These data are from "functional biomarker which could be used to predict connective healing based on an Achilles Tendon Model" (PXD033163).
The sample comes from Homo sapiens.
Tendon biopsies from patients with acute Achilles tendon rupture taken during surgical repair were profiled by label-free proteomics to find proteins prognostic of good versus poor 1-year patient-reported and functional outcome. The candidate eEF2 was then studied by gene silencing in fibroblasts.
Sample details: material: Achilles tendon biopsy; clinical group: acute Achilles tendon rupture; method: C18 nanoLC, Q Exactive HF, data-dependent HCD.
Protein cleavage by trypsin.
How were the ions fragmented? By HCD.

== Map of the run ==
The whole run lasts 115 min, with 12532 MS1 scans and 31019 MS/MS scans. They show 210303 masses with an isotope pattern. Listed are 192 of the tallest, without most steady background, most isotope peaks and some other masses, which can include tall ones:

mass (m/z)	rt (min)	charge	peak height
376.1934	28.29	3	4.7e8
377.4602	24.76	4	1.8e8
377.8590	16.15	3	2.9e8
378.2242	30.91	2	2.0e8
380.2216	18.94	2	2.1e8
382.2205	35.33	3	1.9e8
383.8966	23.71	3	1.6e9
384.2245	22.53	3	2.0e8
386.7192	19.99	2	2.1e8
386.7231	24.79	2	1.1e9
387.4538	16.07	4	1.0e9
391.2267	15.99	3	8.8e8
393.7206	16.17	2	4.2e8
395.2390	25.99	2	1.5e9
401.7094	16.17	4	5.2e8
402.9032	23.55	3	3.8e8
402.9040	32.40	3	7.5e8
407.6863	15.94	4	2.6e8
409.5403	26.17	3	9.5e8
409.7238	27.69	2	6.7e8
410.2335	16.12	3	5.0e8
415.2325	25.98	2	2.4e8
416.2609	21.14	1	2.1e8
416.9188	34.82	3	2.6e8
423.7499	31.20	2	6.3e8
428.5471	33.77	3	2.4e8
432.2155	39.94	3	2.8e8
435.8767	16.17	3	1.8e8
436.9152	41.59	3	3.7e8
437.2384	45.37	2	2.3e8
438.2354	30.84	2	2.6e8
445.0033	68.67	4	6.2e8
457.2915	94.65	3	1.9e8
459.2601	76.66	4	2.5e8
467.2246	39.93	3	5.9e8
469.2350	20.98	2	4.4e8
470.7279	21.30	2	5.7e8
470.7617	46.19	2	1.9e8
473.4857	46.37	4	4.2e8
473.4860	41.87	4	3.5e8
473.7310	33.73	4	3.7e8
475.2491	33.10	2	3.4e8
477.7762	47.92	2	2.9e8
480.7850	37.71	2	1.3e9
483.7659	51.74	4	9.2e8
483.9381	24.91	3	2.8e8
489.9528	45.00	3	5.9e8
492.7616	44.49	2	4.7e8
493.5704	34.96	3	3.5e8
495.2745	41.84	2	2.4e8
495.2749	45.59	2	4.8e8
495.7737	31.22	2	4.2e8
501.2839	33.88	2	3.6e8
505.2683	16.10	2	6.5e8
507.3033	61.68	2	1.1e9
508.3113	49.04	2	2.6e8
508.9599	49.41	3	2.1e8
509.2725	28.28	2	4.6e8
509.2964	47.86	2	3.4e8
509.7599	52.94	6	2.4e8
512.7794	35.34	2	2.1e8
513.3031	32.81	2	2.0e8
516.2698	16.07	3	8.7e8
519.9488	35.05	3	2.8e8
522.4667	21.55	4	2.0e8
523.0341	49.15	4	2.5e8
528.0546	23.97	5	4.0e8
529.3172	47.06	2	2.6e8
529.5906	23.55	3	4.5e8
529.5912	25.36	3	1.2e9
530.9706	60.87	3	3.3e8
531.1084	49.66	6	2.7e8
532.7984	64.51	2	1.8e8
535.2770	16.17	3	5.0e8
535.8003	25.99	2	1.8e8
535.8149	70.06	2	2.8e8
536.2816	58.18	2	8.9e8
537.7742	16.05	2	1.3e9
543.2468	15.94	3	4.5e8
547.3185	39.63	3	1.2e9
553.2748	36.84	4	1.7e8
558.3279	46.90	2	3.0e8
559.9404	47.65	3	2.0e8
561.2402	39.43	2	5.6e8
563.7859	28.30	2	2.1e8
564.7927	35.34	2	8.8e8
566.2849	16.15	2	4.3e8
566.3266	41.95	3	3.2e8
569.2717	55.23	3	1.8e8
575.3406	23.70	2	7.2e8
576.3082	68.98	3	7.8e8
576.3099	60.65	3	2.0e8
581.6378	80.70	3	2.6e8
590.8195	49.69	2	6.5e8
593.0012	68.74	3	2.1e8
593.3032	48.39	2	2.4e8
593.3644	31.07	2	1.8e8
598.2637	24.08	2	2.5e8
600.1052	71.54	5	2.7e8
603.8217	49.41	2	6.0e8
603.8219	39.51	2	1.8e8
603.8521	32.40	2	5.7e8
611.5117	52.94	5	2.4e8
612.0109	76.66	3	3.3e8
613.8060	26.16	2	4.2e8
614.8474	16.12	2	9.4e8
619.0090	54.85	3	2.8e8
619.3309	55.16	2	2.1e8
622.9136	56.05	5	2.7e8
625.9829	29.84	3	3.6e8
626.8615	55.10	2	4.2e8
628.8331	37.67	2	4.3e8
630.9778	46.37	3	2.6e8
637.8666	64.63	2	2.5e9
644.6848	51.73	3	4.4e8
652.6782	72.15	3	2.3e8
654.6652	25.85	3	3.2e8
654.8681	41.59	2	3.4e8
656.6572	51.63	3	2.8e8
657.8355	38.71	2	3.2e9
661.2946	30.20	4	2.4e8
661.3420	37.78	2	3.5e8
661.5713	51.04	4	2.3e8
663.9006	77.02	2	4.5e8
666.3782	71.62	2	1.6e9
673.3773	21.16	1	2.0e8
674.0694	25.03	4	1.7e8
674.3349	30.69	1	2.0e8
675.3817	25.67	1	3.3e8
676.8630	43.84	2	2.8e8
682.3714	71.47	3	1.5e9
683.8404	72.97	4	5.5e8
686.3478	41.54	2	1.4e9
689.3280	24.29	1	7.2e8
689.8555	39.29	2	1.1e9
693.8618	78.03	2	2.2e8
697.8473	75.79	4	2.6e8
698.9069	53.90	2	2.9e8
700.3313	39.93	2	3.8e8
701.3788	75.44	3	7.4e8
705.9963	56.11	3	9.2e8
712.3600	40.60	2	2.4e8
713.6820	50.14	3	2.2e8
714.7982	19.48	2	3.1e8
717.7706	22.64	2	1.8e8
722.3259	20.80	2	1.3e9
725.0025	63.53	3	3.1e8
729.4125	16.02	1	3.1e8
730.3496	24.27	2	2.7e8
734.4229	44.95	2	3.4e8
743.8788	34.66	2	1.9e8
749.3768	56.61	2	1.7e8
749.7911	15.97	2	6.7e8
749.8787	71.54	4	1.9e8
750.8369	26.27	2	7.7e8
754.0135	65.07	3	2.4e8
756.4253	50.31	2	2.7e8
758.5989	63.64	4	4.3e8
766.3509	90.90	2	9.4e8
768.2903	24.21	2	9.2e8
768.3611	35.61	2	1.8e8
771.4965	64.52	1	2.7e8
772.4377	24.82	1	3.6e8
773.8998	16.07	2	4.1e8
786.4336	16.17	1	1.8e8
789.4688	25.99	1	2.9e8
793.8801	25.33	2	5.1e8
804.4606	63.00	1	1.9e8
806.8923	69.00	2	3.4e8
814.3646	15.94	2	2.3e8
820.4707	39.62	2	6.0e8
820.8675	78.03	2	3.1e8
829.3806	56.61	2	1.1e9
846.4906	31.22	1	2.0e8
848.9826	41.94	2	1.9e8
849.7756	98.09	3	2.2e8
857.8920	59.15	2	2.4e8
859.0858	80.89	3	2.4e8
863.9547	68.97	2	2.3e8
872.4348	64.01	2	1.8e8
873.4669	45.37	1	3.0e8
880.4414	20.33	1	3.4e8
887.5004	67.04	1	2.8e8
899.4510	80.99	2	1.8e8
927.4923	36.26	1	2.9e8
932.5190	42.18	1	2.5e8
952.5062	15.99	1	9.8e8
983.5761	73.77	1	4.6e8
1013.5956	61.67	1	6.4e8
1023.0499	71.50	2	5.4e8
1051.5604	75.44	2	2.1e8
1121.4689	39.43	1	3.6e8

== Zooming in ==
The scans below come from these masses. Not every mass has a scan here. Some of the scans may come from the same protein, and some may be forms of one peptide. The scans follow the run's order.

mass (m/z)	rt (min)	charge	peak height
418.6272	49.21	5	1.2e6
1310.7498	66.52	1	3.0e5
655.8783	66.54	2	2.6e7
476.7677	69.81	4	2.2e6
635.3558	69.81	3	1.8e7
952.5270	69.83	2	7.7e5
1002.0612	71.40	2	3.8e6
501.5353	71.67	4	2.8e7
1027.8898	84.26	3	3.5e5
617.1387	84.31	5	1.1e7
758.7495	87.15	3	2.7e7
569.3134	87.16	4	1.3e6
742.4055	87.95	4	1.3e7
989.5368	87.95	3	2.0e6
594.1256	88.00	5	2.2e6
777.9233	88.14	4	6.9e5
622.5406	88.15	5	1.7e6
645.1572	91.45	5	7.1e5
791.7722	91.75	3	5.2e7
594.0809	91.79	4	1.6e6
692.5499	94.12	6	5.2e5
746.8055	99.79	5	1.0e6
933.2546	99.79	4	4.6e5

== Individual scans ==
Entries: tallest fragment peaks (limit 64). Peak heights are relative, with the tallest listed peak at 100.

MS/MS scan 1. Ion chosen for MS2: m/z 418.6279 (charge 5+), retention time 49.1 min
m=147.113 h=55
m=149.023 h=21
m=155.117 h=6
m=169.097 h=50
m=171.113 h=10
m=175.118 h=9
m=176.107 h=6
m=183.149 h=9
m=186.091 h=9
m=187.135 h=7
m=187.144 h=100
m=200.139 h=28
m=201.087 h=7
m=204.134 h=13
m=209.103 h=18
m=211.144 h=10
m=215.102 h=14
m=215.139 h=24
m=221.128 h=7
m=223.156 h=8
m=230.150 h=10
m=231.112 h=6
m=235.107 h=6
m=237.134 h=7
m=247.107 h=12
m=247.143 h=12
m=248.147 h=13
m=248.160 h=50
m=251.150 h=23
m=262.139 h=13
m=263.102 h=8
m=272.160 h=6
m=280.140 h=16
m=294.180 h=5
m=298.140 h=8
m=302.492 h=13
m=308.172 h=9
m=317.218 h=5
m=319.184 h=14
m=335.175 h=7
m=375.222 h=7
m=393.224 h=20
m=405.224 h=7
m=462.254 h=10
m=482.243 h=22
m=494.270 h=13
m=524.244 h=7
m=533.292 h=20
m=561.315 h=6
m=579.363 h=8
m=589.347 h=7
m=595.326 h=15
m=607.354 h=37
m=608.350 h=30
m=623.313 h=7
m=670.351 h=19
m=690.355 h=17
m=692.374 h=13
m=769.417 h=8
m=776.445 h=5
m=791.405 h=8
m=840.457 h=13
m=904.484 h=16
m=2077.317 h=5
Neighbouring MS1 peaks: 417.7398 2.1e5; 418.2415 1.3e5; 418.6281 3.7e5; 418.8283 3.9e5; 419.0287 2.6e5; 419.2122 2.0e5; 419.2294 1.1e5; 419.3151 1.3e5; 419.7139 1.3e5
Matched peaks: y1 +K = 147.113, y2 +D = 262.139, y3 +L = 375.222, y4 +S = 462.254, y5 +A = 533.292, y6 +H = 670.351, y7 +V = 769.417, y8 +A = 840.457, b2 +TL = 215.139, b5 +AAH = 494.270, b6 +L = 607.354, b9 +PAE = 904.484, b6-H2O = 589.347, a2 = 187.144, a6 = 579.363, internal ASL = 272.160, internal AAH = 280.140, internal PAE = 298.140, internal AVH = 308.172, internal LAAH = 393.224, internal PAVH = 405.224
Putative peptide: TLAAHLPAEFTPAVHASLDK (0.99)

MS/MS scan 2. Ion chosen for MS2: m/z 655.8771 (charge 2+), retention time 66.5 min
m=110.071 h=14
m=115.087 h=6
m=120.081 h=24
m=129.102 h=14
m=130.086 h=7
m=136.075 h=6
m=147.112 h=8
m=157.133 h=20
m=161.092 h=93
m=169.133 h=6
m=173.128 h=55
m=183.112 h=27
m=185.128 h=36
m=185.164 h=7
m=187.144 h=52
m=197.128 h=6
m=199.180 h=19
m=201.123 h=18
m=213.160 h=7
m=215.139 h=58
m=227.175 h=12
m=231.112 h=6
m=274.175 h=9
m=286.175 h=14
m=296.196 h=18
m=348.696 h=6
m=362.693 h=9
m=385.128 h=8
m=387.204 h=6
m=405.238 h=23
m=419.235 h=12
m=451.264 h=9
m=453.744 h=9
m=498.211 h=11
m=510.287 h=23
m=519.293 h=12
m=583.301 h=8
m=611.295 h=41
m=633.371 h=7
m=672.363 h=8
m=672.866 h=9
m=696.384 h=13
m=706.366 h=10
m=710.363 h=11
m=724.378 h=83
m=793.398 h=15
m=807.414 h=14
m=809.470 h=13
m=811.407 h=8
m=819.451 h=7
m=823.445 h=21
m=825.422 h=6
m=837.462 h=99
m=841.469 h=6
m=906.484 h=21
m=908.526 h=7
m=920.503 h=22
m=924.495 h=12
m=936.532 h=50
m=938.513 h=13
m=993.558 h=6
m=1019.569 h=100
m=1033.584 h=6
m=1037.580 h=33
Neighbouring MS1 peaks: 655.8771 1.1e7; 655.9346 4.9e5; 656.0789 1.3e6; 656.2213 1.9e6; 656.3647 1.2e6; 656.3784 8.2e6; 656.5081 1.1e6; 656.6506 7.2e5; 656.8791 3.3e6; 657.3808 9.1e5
Matched peaks: y2 +AA = 161.092, y3 +L = 274.175, b2 +LL = 227.175, b4 +SH = 451.264, b5 +C(+57.02) = 611.295, b6 +L = 724.378, b6 2+ = 362.693, b7 +L = 837.462, b7 2+ = 419.235, b8 +V = 936.532, b9 +T = 1037.580, b9 2+ = 519.293, b3-H2O = 296.196, b6-H2O = 706.366, b7-H2O = 819.451, b9-H2O = 1019.569, b9-H2O 2+ = 510.287, a2 = 199.180, a5 = 583.301, a6 = 696.384, a7 = 809.470, internal LA-CO = 157.133, internal LS-CO = 173.128, internal LS-H2O = 183.112, internal LA = 185.128, internal LV-CO = 185.164, internal TL-CO = 187.144, internal TL-H2O = 197.128, internal LS = 201.123, internal LV = 213.160, internal TL = 215.139, internal TLA = 286.175, internal SHC(+57.02) = 385.128, internal C(+57.02)LL = 387.204, internal LSHC(+57.02) = 498.211, Imm-H = 110.071
Putative peptide: LLSHC(+57.02)LLVTLAA (0.99)

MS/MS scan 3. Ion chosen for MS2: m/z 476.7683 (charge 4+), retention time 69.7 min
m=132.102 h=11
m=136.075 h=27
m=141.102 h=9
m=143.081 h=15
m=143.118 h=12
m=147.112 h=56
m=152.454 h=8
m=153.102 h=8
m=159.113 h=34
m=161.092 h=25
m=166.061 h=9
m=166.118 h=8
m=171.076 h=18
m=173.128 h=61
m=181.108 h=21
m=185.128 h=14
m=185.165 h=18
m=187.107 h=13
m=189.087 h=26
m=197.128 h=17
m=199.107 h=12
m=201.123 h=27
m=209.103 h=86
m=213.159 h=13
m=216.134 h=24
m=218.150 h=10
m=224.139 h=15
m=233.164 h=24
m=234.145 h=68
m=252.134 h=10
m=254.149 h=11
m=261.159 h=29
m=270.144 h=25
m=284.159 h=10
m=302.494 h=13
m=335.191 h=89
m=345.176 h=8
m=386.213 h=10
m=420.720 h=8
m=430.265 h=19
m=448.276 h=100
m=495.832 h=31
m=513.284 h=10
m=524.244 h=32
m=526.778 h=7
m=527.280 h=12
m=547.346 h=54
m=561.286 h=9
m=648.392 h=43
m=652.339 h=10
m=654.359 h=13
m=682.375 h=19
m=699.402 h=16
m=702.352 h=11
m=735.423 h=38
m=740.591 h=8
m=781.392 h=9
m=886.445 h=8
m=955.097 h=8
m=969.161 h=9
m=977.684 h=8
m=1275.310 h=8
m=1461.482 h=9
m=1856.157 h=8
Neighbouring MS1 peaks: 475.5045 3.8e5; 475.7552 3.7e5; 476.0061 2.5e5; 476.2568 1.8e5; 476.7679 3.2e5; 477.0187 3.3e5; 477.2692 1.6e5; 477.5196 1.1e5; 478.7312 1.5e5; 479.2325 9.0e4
Matched peaks: y1 +K = 147.112, y2 +S = 234.145, y3 +T = 335.191, y4 +L = 448.276, y5 +V = 547.346, y6 +T = 648.392, y7 +S = 735.423, b2 +HA = 209.103, b5 +SLD = 524.244, b6 +K = 652.339, y2-H2O = 216.134, y4-H2O = 430.265, b7-H2O = 781.392, b10-H2O 2+ = 526.778, a2 = 181.108, internal SV-CO = 159.113, internal ST-CO = 161.092, internal ST-H2O = 171.076, internal SL-CO = 173.128, internal LA = 185.128, internal VL-CO = 185.165, internal SV = 187.107, internal ST = 189.087, internal SL = 201.123, internal VL = 213.159, internal FL-CO = 233.164, internal FL = 261.159, internal ASVS = 345.176
Putative peptide: HASLDKFLASVSTVLTSK (0.99)

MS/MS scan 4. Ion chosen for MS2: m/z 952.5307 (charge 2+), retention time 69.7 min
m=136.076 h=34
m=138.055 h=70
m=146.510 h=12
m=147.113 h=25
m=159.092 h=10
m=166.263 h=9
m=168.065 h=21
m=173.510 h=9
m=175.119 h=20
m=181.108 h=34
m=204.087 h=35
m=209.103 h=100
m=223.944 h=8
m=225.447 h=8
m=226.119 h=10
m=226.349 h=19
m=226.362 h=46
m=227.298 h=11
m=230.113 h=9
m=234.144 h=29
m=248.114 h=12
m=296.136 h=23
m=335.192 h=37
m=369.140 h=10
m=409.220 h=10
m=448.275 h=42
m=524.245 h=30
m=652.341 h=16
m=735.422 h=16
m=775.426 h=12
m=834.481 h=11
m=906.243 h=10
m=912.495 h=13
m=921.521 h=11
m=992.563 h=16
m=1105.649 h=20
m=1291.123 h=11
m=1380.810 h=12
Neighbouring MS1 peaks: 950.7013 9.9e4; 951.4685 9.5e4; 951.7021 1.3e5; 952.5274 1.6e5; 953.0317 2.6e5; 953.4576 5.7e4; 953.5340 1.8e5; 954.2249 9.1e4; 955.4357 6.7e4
The same neutral mass as scan 3, in a different charge state and at about the same time. The peaks in common include that scan's b2, b5, b6, y1, y2, y3, y4 and y7.
Matched peaks: y1 +K = 147.113, y2 +S = 234.144, y3 +T = 335.192, y4 +L = 448.275, y7 +STV = 735.422, y8 +V = 834.481, y9 +S = 921.521, y10 +A = 992.563, y11 +L = 1105.649, y13 +KF = 1380.810, b2 +HA = 209.103, b3 +S = 296.136, b4 +L = 409.220, b5 +D = 524.245, b6 +K = 652.341, b8 +FL = 912.495, a2 = 181.108
Putative peptide: HASLDKFLASVSTVLTSK (0.99)

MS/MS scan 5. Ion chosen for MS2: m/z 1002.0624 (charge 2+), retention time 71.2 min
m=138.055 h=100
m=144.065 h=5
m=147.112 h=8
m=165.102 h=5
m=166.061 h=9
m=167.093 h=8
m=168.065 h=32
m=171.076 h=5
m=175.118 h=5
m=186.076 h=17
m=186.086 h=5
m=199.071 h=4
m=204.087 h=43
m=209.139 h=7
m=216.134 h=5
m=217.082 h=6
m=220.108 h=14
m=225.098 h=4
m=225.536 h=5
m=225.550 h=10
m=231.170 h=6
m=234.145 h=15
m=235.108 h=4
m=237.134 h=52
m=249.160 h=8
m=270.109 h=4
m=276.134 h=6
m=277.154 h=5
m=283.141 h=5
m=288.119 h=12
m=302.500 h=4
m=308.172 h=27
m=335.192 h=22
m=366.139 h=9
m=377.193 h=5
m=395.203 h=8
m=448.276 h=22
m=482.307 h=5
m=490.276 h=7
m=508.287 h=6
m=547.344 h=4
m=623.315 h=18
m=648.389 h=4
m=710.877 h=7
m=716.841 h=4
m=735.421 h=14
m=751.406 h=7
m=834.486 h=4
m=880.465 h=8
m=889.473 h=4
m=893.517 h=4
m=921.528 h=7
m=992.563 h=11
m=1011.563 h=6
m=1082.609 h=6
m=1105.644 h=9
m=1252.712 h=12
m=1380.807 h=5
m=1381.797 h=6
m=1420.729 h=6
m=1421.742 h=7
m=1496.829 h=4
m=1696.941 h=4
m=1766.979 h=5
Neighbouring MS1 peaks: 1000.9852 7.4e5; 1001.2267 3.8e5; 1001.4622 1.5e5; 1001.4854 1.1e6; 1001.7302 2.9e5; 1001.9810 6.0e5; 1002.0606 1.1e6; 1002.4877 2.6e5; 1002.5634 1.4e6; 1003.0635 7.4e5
Compared with scan 4, the neutral mass is about 99.06 Da heavier. Shared peaks include scan 4's y3, y4, y7, y8, y9, y10, y11 and y13. Shifted by that mass: scan 4's b2 to 308.172 (b3 here), b3 to 395.203 (b4 here), b4 to 508.287 (b5 here), b5 to 623.315 (b6 here), b6 to 751.406 (b7 here).
Matched peaks: y1 +K = 147.112, y2 +S = 234.145, y3 +T = 335.192, y4 +L = 448.276, y5 +V = 547.344, y6 +T = 648.389, y7 +S = 735.421, y8 +V = 834.486, y9 +S = 921.528, y10 +A = 992.563, y11 +L = 1105.644, y12 +F = 1252.712, y13 +K = 1380.807, y17 = 1766.979, b2 +VH = 237.134, b3 +A = 308.172, b4 +S = 395.203, b5 +L = 508.287, b6 +D = 623.315, b7 +K = 751.406, b9 +FL = 1011.563, y2-H2O = 216.134, b4-H2O = 377.193, b5-H2O = 490.276, b8-H2O = 880.465, a2 = 209.139
Putative peptide: VHASLDKFLASVSTVLTSK (0.99)

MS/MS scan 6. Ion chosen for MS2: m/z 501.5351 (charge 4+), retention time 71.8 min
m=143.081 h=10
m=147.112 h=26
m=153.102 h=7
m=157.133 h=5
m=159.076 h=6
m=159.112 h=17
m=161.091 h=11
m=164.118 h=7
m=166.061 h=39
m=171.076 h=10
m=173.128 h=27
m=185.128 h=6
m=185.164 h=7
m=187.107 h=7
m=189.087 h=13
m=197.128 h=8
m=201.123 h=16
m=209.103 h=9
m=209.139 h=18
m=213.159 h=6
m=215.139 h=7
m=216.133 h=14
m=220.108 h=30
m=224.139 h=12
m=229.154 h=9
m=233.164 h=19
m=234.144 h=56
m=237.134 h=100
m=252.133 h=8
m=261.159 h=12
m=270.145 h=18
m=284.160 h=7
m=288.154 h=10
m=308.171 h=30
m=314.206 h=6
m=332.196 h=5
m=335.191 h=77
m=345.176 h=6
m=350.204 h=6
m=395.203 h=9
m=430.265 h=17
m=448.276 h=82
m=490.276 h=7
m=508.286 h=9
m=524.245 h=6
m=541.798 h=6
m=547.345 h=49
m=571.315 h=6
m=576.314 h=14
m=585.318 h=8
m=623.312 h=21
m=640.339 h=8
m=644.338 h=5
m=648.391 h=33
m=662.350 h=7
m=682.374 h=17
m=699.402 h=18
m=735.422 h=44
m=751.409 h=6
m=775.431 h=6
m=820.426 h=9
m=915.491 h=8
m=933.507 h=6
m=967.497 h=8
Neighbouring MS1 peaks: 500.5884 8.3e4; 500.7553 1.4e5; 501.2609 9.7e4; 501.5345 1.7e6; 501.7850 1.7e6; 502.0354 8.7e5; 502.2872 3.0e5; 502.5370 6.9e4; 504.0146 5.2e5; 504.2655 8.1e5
Same neutral mass as scan 5, at another charge. Shared peaks include scan 5's b7, y1, y2, y3, y4, y5, y6 and y7.
Matched peaks: y1 +K = 147.112, y2 +S = 234.144, y3 +T = 335.191, y4 +L = 448.276, y5 +V = 547.345, y6 +T = 648.391, y7 +S = 735.422, b2 +VH = 237.134, b3 +A = 308.171, b4 +S = 395.203, b5 +L = 508.286, b6 +D = 623.312, b7 +K = 751.409, b10 2+ +FLA = 541.798, b11 2+ +S = 585.318, y2-H2O = 216.133, y4-H2O = 430.265, b5-H2O = 490.276, b11-H2O 2+ = 576.314, a2 = 209.139, internal LA-CO = 157.133, internal AS = 159.076, internal SV-CO = 159.112, internal ST-CO = 161.091, internal ST-H2O = 171.076, internal SL-CO = 173.128, internal LA = 185.128, internal VL-CO = 185.164, internal SV = 187.107, internal ST = 189.087, internal LT-H2O = 197.128, internal SL = 201.123, internal HA = 209.103, internal VL = 213.159, internal LT = 215.139, internal FL-CO = 233.164, internal FL = 261.159, internal VST-H2O = 270.145, internal VST = 288.154, internal TVL = 314.206, internal FLA = 332.196, internal ASVS = 345.176
Putative peptide: VHASLDKFLASVSTVLTSK (0.99)

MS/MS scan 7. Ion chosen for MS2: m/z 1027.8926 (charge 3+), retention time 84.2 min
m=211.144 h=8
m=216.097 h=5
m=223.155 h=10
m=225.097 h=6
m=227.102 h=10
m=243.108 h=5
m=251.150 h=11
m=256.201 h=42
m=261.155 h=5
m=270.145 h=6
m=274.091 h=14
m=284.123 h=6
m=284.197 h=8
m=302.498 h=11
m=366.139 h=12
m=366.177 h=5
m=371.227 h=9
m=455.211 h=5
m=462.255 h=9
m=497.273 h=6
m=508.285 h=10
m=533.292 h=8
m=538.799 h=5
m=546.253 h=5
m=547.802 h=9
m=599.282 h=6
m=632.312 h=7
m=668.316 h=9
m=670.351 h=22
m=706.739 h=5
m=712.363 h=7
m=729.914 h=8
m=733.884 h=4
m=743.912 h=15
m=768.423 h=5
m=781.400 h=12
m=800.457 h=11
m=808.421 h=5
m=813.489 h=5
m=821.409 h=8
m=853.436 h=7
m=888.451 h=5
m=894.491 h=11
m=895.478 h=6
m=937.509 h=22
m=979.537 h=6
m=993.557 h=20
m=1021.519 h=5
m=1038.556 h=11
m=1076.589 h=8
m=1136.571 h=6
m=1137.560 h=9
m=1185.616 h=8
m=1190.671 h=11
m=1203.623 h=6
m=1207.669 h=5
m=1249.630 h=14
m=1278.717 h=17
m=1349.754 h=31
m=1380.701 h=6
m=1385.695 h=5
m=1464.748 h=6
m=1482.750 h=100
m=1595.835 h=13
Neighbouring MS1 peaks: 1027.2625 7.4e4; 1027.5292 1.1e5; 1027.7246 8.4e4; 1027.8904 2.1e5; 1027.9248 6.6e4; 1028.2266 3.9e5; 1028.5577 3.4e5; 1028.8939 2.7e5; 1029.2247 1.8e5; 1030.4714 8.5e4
Against scan 1, the neutral mass is about 992.55 Da heavier. Shared peaks include that scan's y4, y5 and y6. Moved by the same mass: that scan's b2 to 1207.669 (b10 here).
Matched peaks: y4 = 462.255, y5 +A = 533.292, y6 +H = 670.351, y9 +PAV = 937.509, y10 +T = 1038.556, y11 +F = 1185.616, y13 +AE = 1385.695, y14 +P = 1482.750, y15 +L = 1595.835, b2 +(+57.02)-LL = 284.197, b3 +S = 371.227, b4 +H = 508.285, b5 +C(+57.02) = 668.316, b6 +L = 781.400, b7 +L = 894.491, b8 +V = 993.557, b8 2+ = 497.273, b9 2+ +T = 547.802, b10 +L = 1207.669, b11 +A = 1278.717, b12 +A = 1349.754, b13 2+ +H = 743.912, b14 2+ +L = 800.457, y10-NH3 = 1021.519, y14-H2O = 1464.748, b9-H2O = 1076.589, b9-H2O 2+ = 538.799, a2 = 256.201, internal LP = 211.144, internal HL-CO = 223.155, internal SH = 225.097, internal HL = 251.150, internal TPA = 270.145, internal PAEFT = 546.253
Putative peptide: (+57.02)-LLSHC(+57.02)LLVTLAAHLPAEFTPAVHASLDK (0.65); else anything else (0.35)

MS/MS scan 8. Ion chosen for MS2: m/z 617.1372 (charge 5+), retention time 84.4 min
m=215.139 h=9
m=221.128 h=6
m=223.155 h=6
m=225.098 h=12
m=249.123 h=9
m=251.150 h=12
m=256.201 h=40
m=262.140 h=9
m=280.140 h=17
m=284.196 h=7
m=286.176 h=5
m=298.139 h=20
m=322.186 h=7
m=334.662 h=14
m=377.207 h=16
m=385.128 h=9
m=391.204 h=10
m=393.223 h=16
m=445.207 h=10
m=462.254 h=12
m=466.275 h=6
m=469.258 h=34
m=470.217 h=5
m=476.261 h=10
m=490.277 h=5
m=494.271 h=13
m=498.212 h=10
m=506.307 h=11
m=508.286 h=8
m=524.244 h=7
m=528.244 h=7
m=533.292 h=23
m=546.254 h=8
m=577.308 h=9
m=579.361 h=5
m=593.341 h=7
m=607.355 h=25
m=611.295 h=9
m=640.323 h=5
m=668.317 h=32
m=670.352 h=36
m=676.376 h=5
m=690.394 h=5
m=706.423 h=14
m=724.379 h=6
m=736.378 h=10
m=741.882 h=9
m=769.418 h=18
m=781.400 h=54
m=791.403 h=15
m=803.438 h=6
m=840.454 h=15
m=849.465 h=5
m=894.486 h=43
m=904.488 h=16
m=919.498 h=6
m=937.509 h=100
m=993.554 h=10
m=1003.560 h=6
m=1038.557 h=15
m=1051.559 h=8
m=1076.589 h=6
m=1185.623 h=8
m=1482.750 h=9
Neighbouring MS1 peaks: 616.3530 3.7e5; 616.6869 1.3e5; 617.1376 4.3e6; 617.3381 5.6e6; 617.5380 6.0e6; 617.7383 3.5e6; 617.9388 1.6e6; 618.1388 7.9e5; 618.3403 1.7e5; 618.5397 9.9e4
Relative to scan 1, the neutral mass is about 992.55 Da heavier. Shared peaks include that scan's y2, y4, y5, y6, y7 and y8.
Matched peaks: y2 +DK = 262.140, y4 +SL = 462.254, y5 +A = 533.292, y6 +H = 670.352, y7 +V = 769.418, y8 +A = 840.454, y9 +P = 937.509, y9 2+ = 469.258, y10 +T = 1038.557, y11 +F = 1185.623, y14 +PAE = 1482.750, y14 2+ = 741.882, y25 3+ = 904.488, b2 +(+57.02)-LL = 284.196, b4 +SH = 508.286, b5 +C(+57.02) = 668.317, b5 2+ = 334.662, b6 +L = 781.400, b6 2+ = 391.204, b7 +L = 894.486, b8 +V = 993.554, y9-H2O = 919.498, b4-H2O = 490.277, b9-H2O = 1076.589, a2 = 256.201, a5 = 640.323, internal TL = 215.139, internal FT-CO = 221.128, internal HL-CO = 223.155, internal SH = 225.098, internal FT = 249.123, internal HL = 251.150, internal AAH = 280.140, internal TLA = 286.176, internal PAE = 298.139, internal AHL = 322.186, internal SHC(+57.02) = 385.128, internal LAAH = 393.223, internal PAEF = 445.207, internal PAVHA = 476.261, internal LSHC(+57.02) = 498.212, internal PAEFT = 546.254
Putative peptide: (+57.02)-LLSHC(+57.02)LLVTLAAHLPAEFTPAVHASLDK (0.75); else anything else (0.25)

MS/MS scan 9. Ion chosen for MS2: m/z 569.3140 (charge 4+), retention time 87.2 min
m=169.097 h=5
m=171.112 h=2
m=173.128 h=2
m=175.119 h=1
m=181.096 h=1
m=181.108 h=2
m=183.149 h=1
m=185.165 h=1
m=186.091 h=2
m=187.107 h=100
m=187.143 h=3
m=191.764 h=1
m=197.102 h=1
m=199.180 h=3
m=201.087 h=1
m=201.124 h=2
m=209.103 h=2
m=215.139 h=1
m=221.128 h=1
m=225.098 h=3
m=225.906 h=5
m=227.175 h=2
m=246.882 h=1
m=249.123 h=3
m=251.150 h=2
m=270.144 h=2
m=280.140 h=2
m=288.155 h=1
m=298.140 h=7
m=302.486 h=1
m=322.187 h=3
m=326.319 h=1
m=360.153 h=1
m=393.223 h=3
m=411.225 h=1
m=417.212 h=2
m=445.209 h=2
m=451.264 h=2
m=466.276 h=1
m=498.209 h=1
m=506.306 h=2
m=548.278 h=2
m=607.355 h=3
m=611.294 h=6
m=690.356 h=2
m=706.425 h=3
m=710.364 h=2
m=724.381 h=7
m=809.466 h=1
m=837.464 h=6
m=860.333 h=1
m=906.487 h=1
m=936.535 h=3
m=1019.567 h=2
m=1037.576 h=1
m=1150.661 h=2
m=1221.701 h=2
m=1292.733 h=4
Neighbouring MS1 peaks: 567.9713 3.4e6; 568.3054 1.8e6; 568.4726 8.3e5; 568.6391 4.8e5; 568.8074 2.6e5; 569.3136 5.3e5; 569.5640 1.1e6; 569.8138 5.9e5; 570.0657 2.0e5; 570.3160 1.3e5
Compared with scan 2, this peptide measures about 963.49 Da heavier. Recurring here: that scan's b2, b4, b5, b6, b7, b8 and b9.
Matched peaks: y2 +PA = 187.107, y3 +T = 288.155, b2 +LL = 227.175, b4 +SH = 451.264, b5 +C(+57.02) = 611.294, b6 +L = 724.381, b7 +L = 837.464, b8 +V = 936.535, b9 +T = 1037.576, b10 +L = 1150.661, b11 +A = 1221.701, b12 +A = 1292.733, y2-H2O = 169.097, y3-H2O = 270.144, y4-H2O = 417.212, b9-H2O = 1019.567, a2 = 199.180, a7 = 809.466, internal LS-CO = 173.128, internal AH-CO = 181.108, internal TL-CO = 187.143, internal SH-CO = 197.102, internal AE = 201.087, internal LS = 201.124, internal AH = 209.103, internal TL = 215.139, internal FT-CO = 221.128, internal SH = 225.098, internal FT = 249.123, internal HL = 251.150, internal AAH = 280.140, internal PAE = 298.140, internal AHL = 322.187, internal LAAH = 393.223, internal LPAE = 411.225, internal PAEF = 445.209, internal LSHC(+57.02) = 498.209
Putative peptide: LLSHC(+57.02)LLVTLAAHLPAEFTPA (0.99)

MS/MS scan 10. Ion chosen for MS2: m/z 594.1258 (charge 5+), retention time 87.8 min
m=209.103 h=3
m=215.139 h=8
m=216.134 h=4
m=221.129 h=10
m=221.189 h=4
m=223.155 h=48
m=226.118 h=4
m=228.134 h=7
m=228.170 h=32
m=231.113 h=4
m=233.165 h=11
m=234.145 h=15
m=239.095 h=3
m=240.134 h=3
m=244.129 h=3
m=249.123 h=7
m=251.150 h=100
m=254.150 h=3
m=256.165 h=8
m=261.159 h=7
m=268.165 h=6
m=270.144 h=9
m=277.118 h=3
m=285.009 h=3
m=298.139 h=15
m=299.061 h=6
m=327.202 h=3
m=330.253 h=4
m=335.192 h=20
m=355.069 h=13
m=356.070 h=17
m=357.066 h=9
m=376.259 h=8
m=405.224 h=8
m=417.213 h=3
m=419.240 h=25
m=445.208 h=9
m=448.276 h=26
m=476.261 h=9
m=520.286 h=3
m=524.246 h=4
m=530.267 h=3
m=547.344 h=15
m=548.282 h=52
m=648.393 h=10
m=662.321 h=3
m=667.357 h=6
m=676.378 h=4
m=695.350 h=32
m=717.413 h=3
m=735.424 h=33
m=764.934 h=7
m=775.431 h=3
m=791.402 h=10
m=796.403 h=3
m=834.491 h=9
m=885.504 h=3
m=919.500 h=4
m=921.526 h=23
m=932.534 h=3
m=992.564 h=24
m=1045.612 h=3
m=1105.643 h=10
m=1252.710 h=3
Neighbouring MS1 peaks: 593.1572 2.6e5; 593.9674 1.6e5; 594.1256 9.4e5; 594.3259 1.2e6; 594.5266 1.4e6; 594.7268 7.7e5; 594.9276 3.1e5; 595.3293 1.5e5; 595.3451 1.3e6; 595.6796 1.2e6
Compared with scan 6, the neutral mass is about 963.48 Da heavier. The peaks in common include that scan's y2, y3, y4, y5, y6 and y7.
Matched peaks: y2 +SK = 234.145, y3 +T = 335.192, y4 +L = 448.276, y5 +V = 547.344, y6 +T = 648.393, y7 +S = 735.424, y8 +V = 834.491, y9 +S = 921.526, y10 +A = 992.564, y11 +L = 1105.643, y12 +F = 1252.710, b2 +HL = 251.150, b4 +PA = 419.240, b5 +E = 548.282, b6 +F = 695.350, b7 +T = 796.403, y2-H2O = 216.134, y7-H2O = 717.413, b5-H2O = 530.267, a2 = 223.155, a5 = 520.286, a6 = 667.357, internal HA = 209.103, internal LT = 215.139, internal FT-CO = 221.129, internal FT-H2O = 231.113, internal FL-CO = 233.165, internal DK = 244.129, internal FT = 249.123, internal FL = 261.159, internal PAV = 268.165, internal TPA = 270.144, internal EF = 277.118, internal PAE = 298.139, internal PAVH = 405.224, internal FTPA = 417.213, internal PAEF = 445.208, internal PAVHA = 476.261
Putative peptide: HLPAEFTPAVHASLDKFLASVSTVLTSK (0.99)

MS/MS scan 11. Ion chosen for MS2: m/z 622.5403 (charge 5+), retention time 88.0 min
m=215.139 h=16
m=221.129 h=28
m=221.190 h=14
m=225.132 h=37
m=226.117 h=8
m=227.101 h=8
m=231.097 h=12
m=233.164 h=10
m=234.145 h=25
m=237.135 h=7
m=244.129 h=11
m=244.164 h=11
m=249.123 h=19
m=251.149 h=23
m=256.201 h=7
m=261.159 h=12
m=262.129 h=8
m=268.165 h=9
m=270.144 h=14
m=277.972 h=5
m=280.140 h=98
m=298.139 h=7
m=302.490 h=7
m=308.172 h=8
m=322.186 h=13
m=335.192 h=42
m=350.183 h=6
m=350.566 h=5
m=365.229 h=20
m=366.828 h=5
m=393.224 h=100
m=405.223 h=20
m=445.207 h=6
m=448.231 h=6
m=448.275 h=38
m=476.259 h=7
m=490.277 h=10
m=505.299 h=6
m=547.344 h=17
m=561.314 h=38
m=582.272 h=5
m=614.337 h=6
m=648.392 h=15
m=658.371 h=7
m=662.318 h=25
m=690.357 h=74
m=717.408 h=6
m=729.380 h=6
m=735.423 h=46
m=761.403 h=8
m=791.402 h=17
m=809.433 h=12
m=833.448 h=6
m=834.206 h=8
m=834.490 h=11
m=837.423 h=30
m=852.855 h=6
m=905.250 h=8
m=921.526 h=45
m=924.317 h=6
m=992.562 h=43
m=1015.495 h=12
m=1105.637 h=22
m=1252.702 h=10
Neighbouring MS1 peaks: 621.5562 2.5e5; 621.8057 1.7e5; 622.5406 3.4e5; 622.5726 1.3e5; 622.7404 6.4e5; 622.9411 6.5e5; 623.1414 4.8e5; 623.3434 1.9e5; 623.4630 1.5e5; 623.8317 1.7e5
Compared with scan 10, the neutral mass is about 142.07 Da heavier. The peaks in common include that scan's y5, y6, y7, y8, y9, y10, y11 and y12. Moved by the same mass: that scan's b2 to 393.224 (b4 here), b4 to 561.314 (b6 here), b5 to 690.357 (b7 here), b6 to 837.423 (b8 here).
Matched peaks: y2 +SK = 234.145, y3 +T = 335.192, y4 +L = 448.275, y5 +V = 547.344, y6 +T = 648.392, y7 +S = 735.423, y8 +V = 834.490, y9 +S = 921.526, y10 +A = 992.562, y11 +L = 1105.637, y12 +F = 1252.702, b3 +AAH = 280.140, b4 +L = 393.224, b5 +P = 490.277, b6 +A = 561.314, b7 +E = 690.357, b8 +F = 837.423, b13 3+ = 448.231, y7-H2O = 717.408, b3-H2O = 262.129, a4 = 365.229, a8 = 809.433, internal LT = 215.139, internal FT-CO = 221.129, internal FL-CO = 233.164, internal VH = 237.135, internal DK = 244.129, internal FT = 249.123, internal HL = 251.149, internal FL = 261.159, internal PAV = 268.165, internal TPA = 270.144, internal PAE = 298.139, internal AVH = 308.172, internal AHL = 322.186, internal PAVH = 405.223, internal PAEF = 445.207, internal PAVHA = 476.259
Putative peptide: AAHLPAEFTPAVHASLDKFLASVSTVLTSK (0.99)

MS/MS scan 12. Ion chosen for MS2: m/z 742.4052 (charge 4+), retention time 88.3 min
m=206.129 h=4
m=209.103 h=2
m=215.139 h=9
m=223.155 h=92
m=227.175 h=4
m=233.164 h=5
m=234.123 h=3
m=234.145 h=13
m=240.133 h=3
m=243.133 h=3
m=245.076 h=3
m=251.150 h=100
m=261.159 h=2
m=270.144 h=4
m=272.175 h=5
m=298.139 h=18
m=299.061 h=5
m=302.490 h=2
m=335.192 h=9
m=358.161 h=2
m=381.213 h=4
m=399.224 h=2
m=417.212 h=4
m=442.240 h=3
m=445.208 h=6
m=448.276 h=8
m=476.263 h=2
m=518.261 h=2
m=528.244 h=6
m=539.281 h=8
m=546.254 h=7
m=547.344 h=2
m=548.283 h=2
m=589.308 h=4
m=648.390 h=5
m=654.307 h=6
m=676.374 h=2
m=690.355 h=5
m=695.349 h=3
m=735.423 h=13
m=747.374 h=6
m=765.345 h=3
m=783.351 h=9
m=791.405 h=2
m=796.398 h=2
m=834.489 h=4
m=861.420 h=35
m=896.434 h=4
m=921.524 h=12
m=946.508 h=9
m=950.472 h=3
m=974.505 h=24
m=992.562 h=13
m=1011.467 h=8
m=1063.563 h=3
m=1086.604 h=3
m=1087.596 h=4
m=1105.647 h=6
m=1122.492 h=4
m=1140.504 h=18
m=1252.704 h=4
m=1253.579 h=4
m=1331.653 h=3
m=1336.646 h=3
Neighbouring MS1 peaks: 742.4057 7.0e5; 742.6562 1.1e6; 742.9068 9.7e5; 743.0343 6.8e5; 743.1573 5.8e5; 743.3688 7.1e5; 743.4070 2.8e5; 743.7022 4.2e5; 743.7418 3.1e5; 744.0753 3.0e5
Same neutral mass as scan 10, in a different charge state. Recurring here: that scan's y5, y6, y7, y8, y9, y10, y11 and y12.
Matched peaks: y2 +SK = 234.145, y3 +T = 335.192, y4 +L = 448.276, y5 +V = 547.344, y6 +T = 648.390, y7 +S = 735.423, y8 +V = 834.489, y9 +S = 921.524, y10 +A = 992.562, y11 +L = 1105.647, y12 +F = 1252.704, b2 +HL = 251.150, b5 +PAE = 548.283, b6 +F = 695.349, b7 +T = 796.398, b10 +PAV = 1063.563, a2 = 223.155, internal HA = 209.103, internal LT = 215.139, internal FL-CO = 233.164, internal FL = 261.159, internal TPA = 270.144, internal PAE = 298.139, internal FTPA = 417.212, internal PAEF = 445.208, internal PAVHA = 476.263, internal PAEFT = 546.254
Putative peptide: HLPAEFTPAVHASLDKFLASVSTVLTSK (0.99)

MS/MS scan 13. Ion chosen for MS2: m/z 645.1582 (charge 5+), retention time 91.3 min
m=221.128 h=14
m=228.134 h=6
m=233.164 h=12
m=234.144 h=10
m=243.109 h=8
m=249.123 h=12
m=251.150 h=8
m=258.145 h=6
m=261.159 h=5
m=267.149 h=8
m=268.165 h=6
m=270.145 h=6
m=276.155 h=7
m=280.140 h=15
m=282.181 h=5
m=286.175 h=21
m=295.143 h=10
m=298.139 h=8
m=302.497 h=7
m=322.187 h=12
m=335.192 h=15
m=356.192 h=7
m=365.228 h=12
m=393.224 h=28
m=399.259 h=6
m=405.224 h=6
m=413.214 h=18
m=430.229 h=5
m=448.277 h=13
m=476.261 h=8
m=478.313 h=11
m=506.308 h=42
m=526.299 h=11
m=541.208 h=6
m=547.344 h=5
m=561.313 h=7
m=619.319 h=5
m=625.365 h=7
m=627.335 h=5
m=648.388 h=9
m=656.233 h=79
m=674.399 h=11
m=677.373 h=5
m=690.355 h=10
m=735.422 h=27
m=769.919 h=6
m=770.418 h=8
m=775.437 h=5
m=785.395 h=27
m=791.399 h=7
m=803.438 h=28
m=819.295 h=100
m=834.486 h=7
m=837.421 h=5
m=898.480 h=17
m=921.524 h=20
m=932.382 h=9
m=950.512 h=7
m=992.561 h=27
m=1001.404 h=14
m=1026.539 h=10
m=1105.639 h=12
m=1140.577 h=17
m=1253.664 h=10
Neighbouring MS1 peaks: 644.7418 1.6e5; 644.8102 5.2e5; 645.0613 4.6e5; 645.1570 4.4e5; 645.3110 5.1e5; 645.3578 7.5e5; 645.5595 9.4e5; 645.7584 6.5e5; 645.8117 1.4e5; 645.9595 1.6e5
Against scan 11, the neutral mass is about 113.09 Da heavier. Recurring here: that scan's y4, y5, y6, y7, y8, y9, y10 and y11. Shifted by that mass: scan 11's b3 to 393.224 (b4 here), b4 to 506.308 (b5 here), b6 to 674.399 (b7 here), b7 to 803.438 (b8 here), b8 to 950.512 (b9 here).
Matched peaks: y2 +SK = 234.144, y3 +T = 335.192, y4 +L = 448.277, y5 +V = 547.344, y6 +T = 648.388, y7 +S = 735.422, y8 +V = 834.486, y9 +S = 921.524, y10 +A = 992.561, y11 +L = 1105.639, b4 = 393.224, b5 +L = 506.308, b7 +PA = 674.399, b8 +E = 803.438, b9 +F = 950.512, a4 = 365.228, a5 = 478.313, internal ASV = 258.145, internal PAV = 268.165, internal TPA = 270.145, internal AAH = 280.140, internal LPA = 282.181, internal PAE = 298.139, internal AHL = 322.187, internal PAVH = 405.224, internal PAVHA = 476.261
Putative peptide: LAAHLPAEFTPAVHASLDKFLASVSTVLTSK (0.99)

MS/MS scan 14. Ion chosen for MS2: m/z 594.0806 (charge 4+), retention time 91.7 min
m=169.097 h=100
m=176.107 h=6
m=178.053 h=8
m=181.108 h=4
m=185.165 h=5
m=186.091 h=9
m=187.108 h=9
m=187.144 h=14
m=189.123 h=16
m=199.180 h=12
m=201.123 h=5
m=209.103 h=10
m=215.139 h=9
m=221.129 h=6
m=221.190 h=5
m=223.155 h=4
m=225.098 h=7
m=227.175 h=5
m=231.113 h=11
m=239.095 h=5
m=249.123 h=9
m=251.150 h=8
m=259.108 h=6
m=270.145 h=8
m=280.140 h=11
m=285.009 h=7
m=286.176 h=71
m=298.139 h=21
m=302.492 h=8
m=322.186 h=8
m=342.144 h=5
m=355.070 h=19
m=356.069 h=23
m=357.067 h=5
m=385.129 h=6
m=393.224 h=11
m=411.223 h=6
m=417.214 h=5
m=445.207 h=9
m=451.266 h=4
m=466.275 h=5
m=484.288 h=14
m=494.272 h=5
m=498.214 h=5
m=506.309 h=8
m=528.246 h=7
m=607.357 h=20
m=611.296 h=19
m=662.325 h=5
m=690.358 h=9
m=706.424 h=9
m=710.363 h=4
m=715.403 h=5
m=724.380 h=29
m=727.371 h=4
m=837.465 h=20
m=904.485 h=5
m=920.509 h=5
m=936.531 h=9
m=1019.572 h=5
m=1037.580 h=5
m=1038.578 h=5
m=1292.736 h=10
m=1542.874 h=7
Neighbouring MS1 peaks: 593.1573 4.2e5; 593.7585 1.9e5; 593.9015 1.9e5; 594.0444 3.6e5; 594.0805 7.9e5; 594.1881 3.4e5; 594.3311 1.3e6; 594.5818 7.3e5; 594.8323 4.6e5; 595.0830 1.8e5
Compared with scan 9, this peptide measures about 99.07 Da heavier. The peaks in common include scan 9's b2, b4, b5, b6, b7, b8, b9 and b12. Shifted by that mass: that scan's y2 to 286.176 (y3 here).
Matched peaks: y2 +AV = 189.123, y3 +P = 286.176, b2 +LL = 227.175, b4 +SH = 451.266, b5 +C(+57.02) = 611.296, b6 +L = 724.380, b7 +L = 837.465, b8 +V = 936.531, b9 +T = 1037.580, b12 +LAA = 1292.736, b13 2+ +H = 715.403, b14 +L = 1542.874, b17 2+ +PAE = 920.509, b9-H2O = 1019.572, a2 = 199.180, internal TPA = 270.145, internal AAH = 280.140, internal PAE = 298.139, internal AHL = 322.186, internal SHC(+57.02) = 385.129, internal LAAH = 393.224, internal LPAE = 411.223, internal FTPA = 417.214, internal PAEF = 445.207, internal LSHC(+57.02) = 498.214, b9 isotope = 1038.578
Putative peptide: LLSHC(+57.02)LLVTLAAHLPAEFTPAV (0.99)

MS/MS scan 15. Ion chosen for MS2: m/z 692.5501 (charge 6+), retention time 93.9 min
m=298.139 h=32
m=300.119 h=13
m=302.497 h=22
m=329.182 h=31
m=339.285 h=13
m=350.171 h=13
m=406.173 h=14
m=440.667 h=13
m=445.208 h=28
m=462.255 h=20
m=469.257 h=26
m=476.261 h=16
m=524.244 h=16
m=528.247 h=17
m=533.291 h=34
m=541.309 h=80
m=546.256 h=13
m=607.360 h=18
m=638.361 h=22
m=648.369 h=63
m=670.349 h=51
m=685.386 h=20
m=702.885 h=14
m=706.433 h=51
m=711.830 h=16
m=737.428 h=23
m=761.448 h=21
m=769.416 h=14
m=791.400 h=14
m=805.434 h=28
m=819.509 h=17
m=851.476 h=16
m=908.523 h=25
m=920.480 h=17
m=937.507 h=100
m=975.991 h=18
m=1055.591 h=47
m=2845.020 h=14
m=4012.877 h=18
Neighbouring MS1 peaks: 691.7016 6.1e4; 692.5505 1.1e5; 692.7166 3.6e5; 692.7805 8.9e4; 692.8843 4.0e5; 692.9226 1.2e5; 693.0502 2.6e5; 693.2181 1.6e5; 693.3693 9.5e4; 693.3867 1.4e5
Matched peaks: y4 = 462.255, y5 +A = 533.291, y6 +H = 670.349, y7 +V = 769.416, y9 +PA = 937.507, y9 2+ = 469.257, b4 = 541.309, b5 +P = 638.361, b6 +V = 737.428, b7 +N = 851.476, y9-NH3 = 920.480, internal PAE = 298.139, internal PAEF = 445.208, internal PAVHA = 476.261, internal PAEFT = 546.256
Putative peptide: (+57.02)-LRVDPVNFKLLSHC(+57.02)LLVTLAAHLPAEFTPAVHASLDK (0.35); else anything else (0.65)

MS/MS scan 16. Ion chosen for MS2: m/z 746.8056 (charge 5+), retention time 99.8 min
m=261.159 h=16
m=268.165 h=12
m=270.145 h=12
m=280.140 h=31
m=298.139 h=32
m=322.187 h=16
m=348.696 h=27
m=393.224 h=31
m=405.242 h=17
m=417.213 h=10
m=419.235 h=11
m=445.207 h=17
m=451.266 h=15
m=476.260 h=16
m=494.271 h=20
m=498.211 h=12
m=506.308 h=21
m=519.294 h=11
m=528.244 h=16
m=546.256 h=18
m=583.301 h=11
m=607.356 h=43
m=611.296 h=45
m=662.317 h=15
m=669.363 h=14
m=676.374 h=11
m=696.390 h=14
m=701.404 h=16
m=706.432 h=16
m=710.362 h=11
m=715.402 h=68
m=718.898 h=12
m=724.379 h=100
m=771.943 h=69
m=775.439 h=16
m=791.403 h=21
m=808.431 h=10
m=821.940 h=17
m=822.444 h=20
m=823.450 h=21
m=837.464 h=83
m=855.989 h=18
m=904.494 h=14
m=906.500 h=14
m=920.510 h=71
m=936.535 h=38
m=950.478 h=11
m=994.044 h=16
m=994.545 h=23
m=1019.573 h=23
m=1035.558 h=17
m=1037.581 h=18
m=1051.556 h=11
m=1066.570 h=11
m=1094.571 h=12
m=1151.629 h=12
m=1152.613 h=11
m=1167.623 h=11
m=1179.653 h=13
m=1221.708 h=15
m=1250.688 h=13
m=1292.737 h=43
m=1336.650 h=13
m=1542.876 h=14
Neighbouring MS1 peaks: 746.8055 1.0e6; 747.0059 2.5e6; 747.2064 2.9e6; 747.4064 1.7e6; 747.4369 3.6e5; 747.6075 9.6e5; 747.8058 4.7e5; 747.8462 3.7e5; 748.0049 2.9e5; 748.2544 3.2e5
Compared with scan 14, the neutral mass is about 1356.70 Da heavier. Recurring here: that scan's b6, b7, b8, b9, b12, b13 2+, b14 and b17 2+.
Matched peaks: y11 = 1167.623, y16 2+ = 821.940, y21 2+ = 1094.571, b4 = 451.266, b5 +C(+57.02) = 611.296, b6 +L = 724.379, b7 +L = 837.464, b7 2+ = 419.235, b8 +V = 936.535, b9 +T = 1037.581, b9 2+ = 519.294, b11 +LA = 1221.708, b12 +A = 1292.737, b13 2+ +H = 715.402, b14 +L = 1542.876, b14 2+ = 771.943, b16 2+ +PA = 855.989, b17 2+ +E = 920.510, b18 2+ +F = 994.044, y9-NH3 = 950.478, b9-H2O = 1019.573, b19-H2O 2+ = 1035.558, a5 = 583.301, a6 = 696.390, internal FL = 261.159, internal PAV = 268.165, internal TPA = 270.145, internal AAH = 280.140, internal PAE = 298.139, internal AHL = 322.187, internal LAAH = 393.224, internal FTPA = 417.213, internal PAEF = 445.207, internal PAVHA = 476.260, internal LSHC(+57.02) = 498.211, internal PAEFT = 546.256, y16 2+ isotope = 822.444, b18 2+ isotope = 994.545
Putative peptide: LLSHC(+57.02)LLVTLAAHLPAEFTPAVHASLDKFLASVST (0.90)

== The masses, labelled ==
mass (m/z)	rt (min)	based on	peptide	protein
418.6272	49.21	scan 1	TLAAHLPAEFTPAVHASLDK	HBA1 (or a close relative)
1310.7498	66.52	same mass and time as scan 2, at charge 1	LLSHC(+57.02)LLVTLAA	HBA1 (or a close relative)
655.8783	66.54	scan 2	LLSHC(+57.02)LLVTLAA	HBA1 (or a close relative)
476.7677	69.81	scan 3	HASLDKFLASVSTVLTSK	HBA1 (or a close relative)
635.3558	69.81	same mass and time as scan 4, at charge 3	HASLDKFLASVSTVLTSK	HBA1 (or a close relative)
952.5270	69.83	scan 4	HASLDKFLASVSTVLTSK	HBA1 (or a close relative)
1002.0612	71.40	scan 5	VHASLDKFLASVSTVLTSK	HBA1 (or a close relative)
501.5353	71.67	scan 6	VHASLDKFLASVSTVLTSK	HBA1 (or a close relative)
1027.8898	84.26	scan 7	(+57.02)-LLSHC(+57.02)LLVTLAAHLPAEFTPAVHASLDK (uncertain)	HBA1 (or a close relative), if the peptide is right
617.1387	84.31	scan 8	(+57.02)-LLSHC(+57.02)LLVTLAAHLPAEFTPAVHASLDK (uncertain)	HBA1 (or a close relative), if the peptide is right
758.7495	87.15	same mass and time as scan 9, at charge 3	LLSHC(+57.02)LLVTLAAHLPAEFTPA	HBA1 (or a close relative)
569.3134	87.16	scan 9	LLSHC(+57.02)LLVTLAAHLPAEFTPA	HBA1 (or a close relative)
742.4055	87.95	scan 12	HLPAEFTPAVHASLDKFLASVSTVLTSK	HBA1 (or a close relative)
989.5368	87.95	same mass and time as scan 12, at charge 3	HLPAEFTPAVHASLDKFLASVSTVLTSK	HBA1 (or a close relative)
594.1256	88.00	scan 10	HLPAEFTPAVHASLDKFLASVSTVLTSK	HBA1 (or a close relative)
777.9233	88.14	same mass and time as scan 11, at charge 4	AAHLPAEFTPAVHASLDKFLASVSTVLTSK	HBA1 (or a close relative)
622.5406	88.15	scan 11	AAHLPAEFTPAVHASLDKFLASVSTVLTSK	HBA1 (or a close relative)
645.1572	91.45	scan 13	LAAHLPAEFTPAVHASLDKFLASVSTVLTSK	HBA1 (or a close relative)
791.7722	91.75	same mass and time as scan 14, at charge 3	LLSHC(+57.02)LLVTLAAHLPAEFTPAV	HBA1 (or a close relative)
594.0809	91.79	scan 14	LLSHC(+57.02)LLVTLAAHLPAEFTPAV	HBA1 (or a close relative)
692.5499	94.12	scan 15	(+57.02)-LRVDPVNFKLLSHC(+57.02)LLVTLAAHLPAEFTPAVHASLDK (only a guess)	HBA1 (or a close relative), if the peptide is right
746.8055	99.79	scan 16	LLSHC(+57.02)LLVTLAAHLPAEFTPAVHASLDKFLASVST	HBA1 (or a close relative)
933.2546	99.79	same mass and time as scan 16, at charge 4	LLSHC(+57.02)LLVTLAAHLPAEFTPAVHASLDKFLASVST	HBA1 (or a close relative)

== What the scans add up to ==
- Scans 1, 2, 3, 4, 5, 6, 9, 10, 11, 12, 13, 14 and 16: 10 peptides of Hemoglobin subunit alpha (HBA1, P69905). These scans cover residues 101-140 of its 142 residues. 1 of the peptides could also come from a close relative. Scans 7, 8 and 15 may belong here too.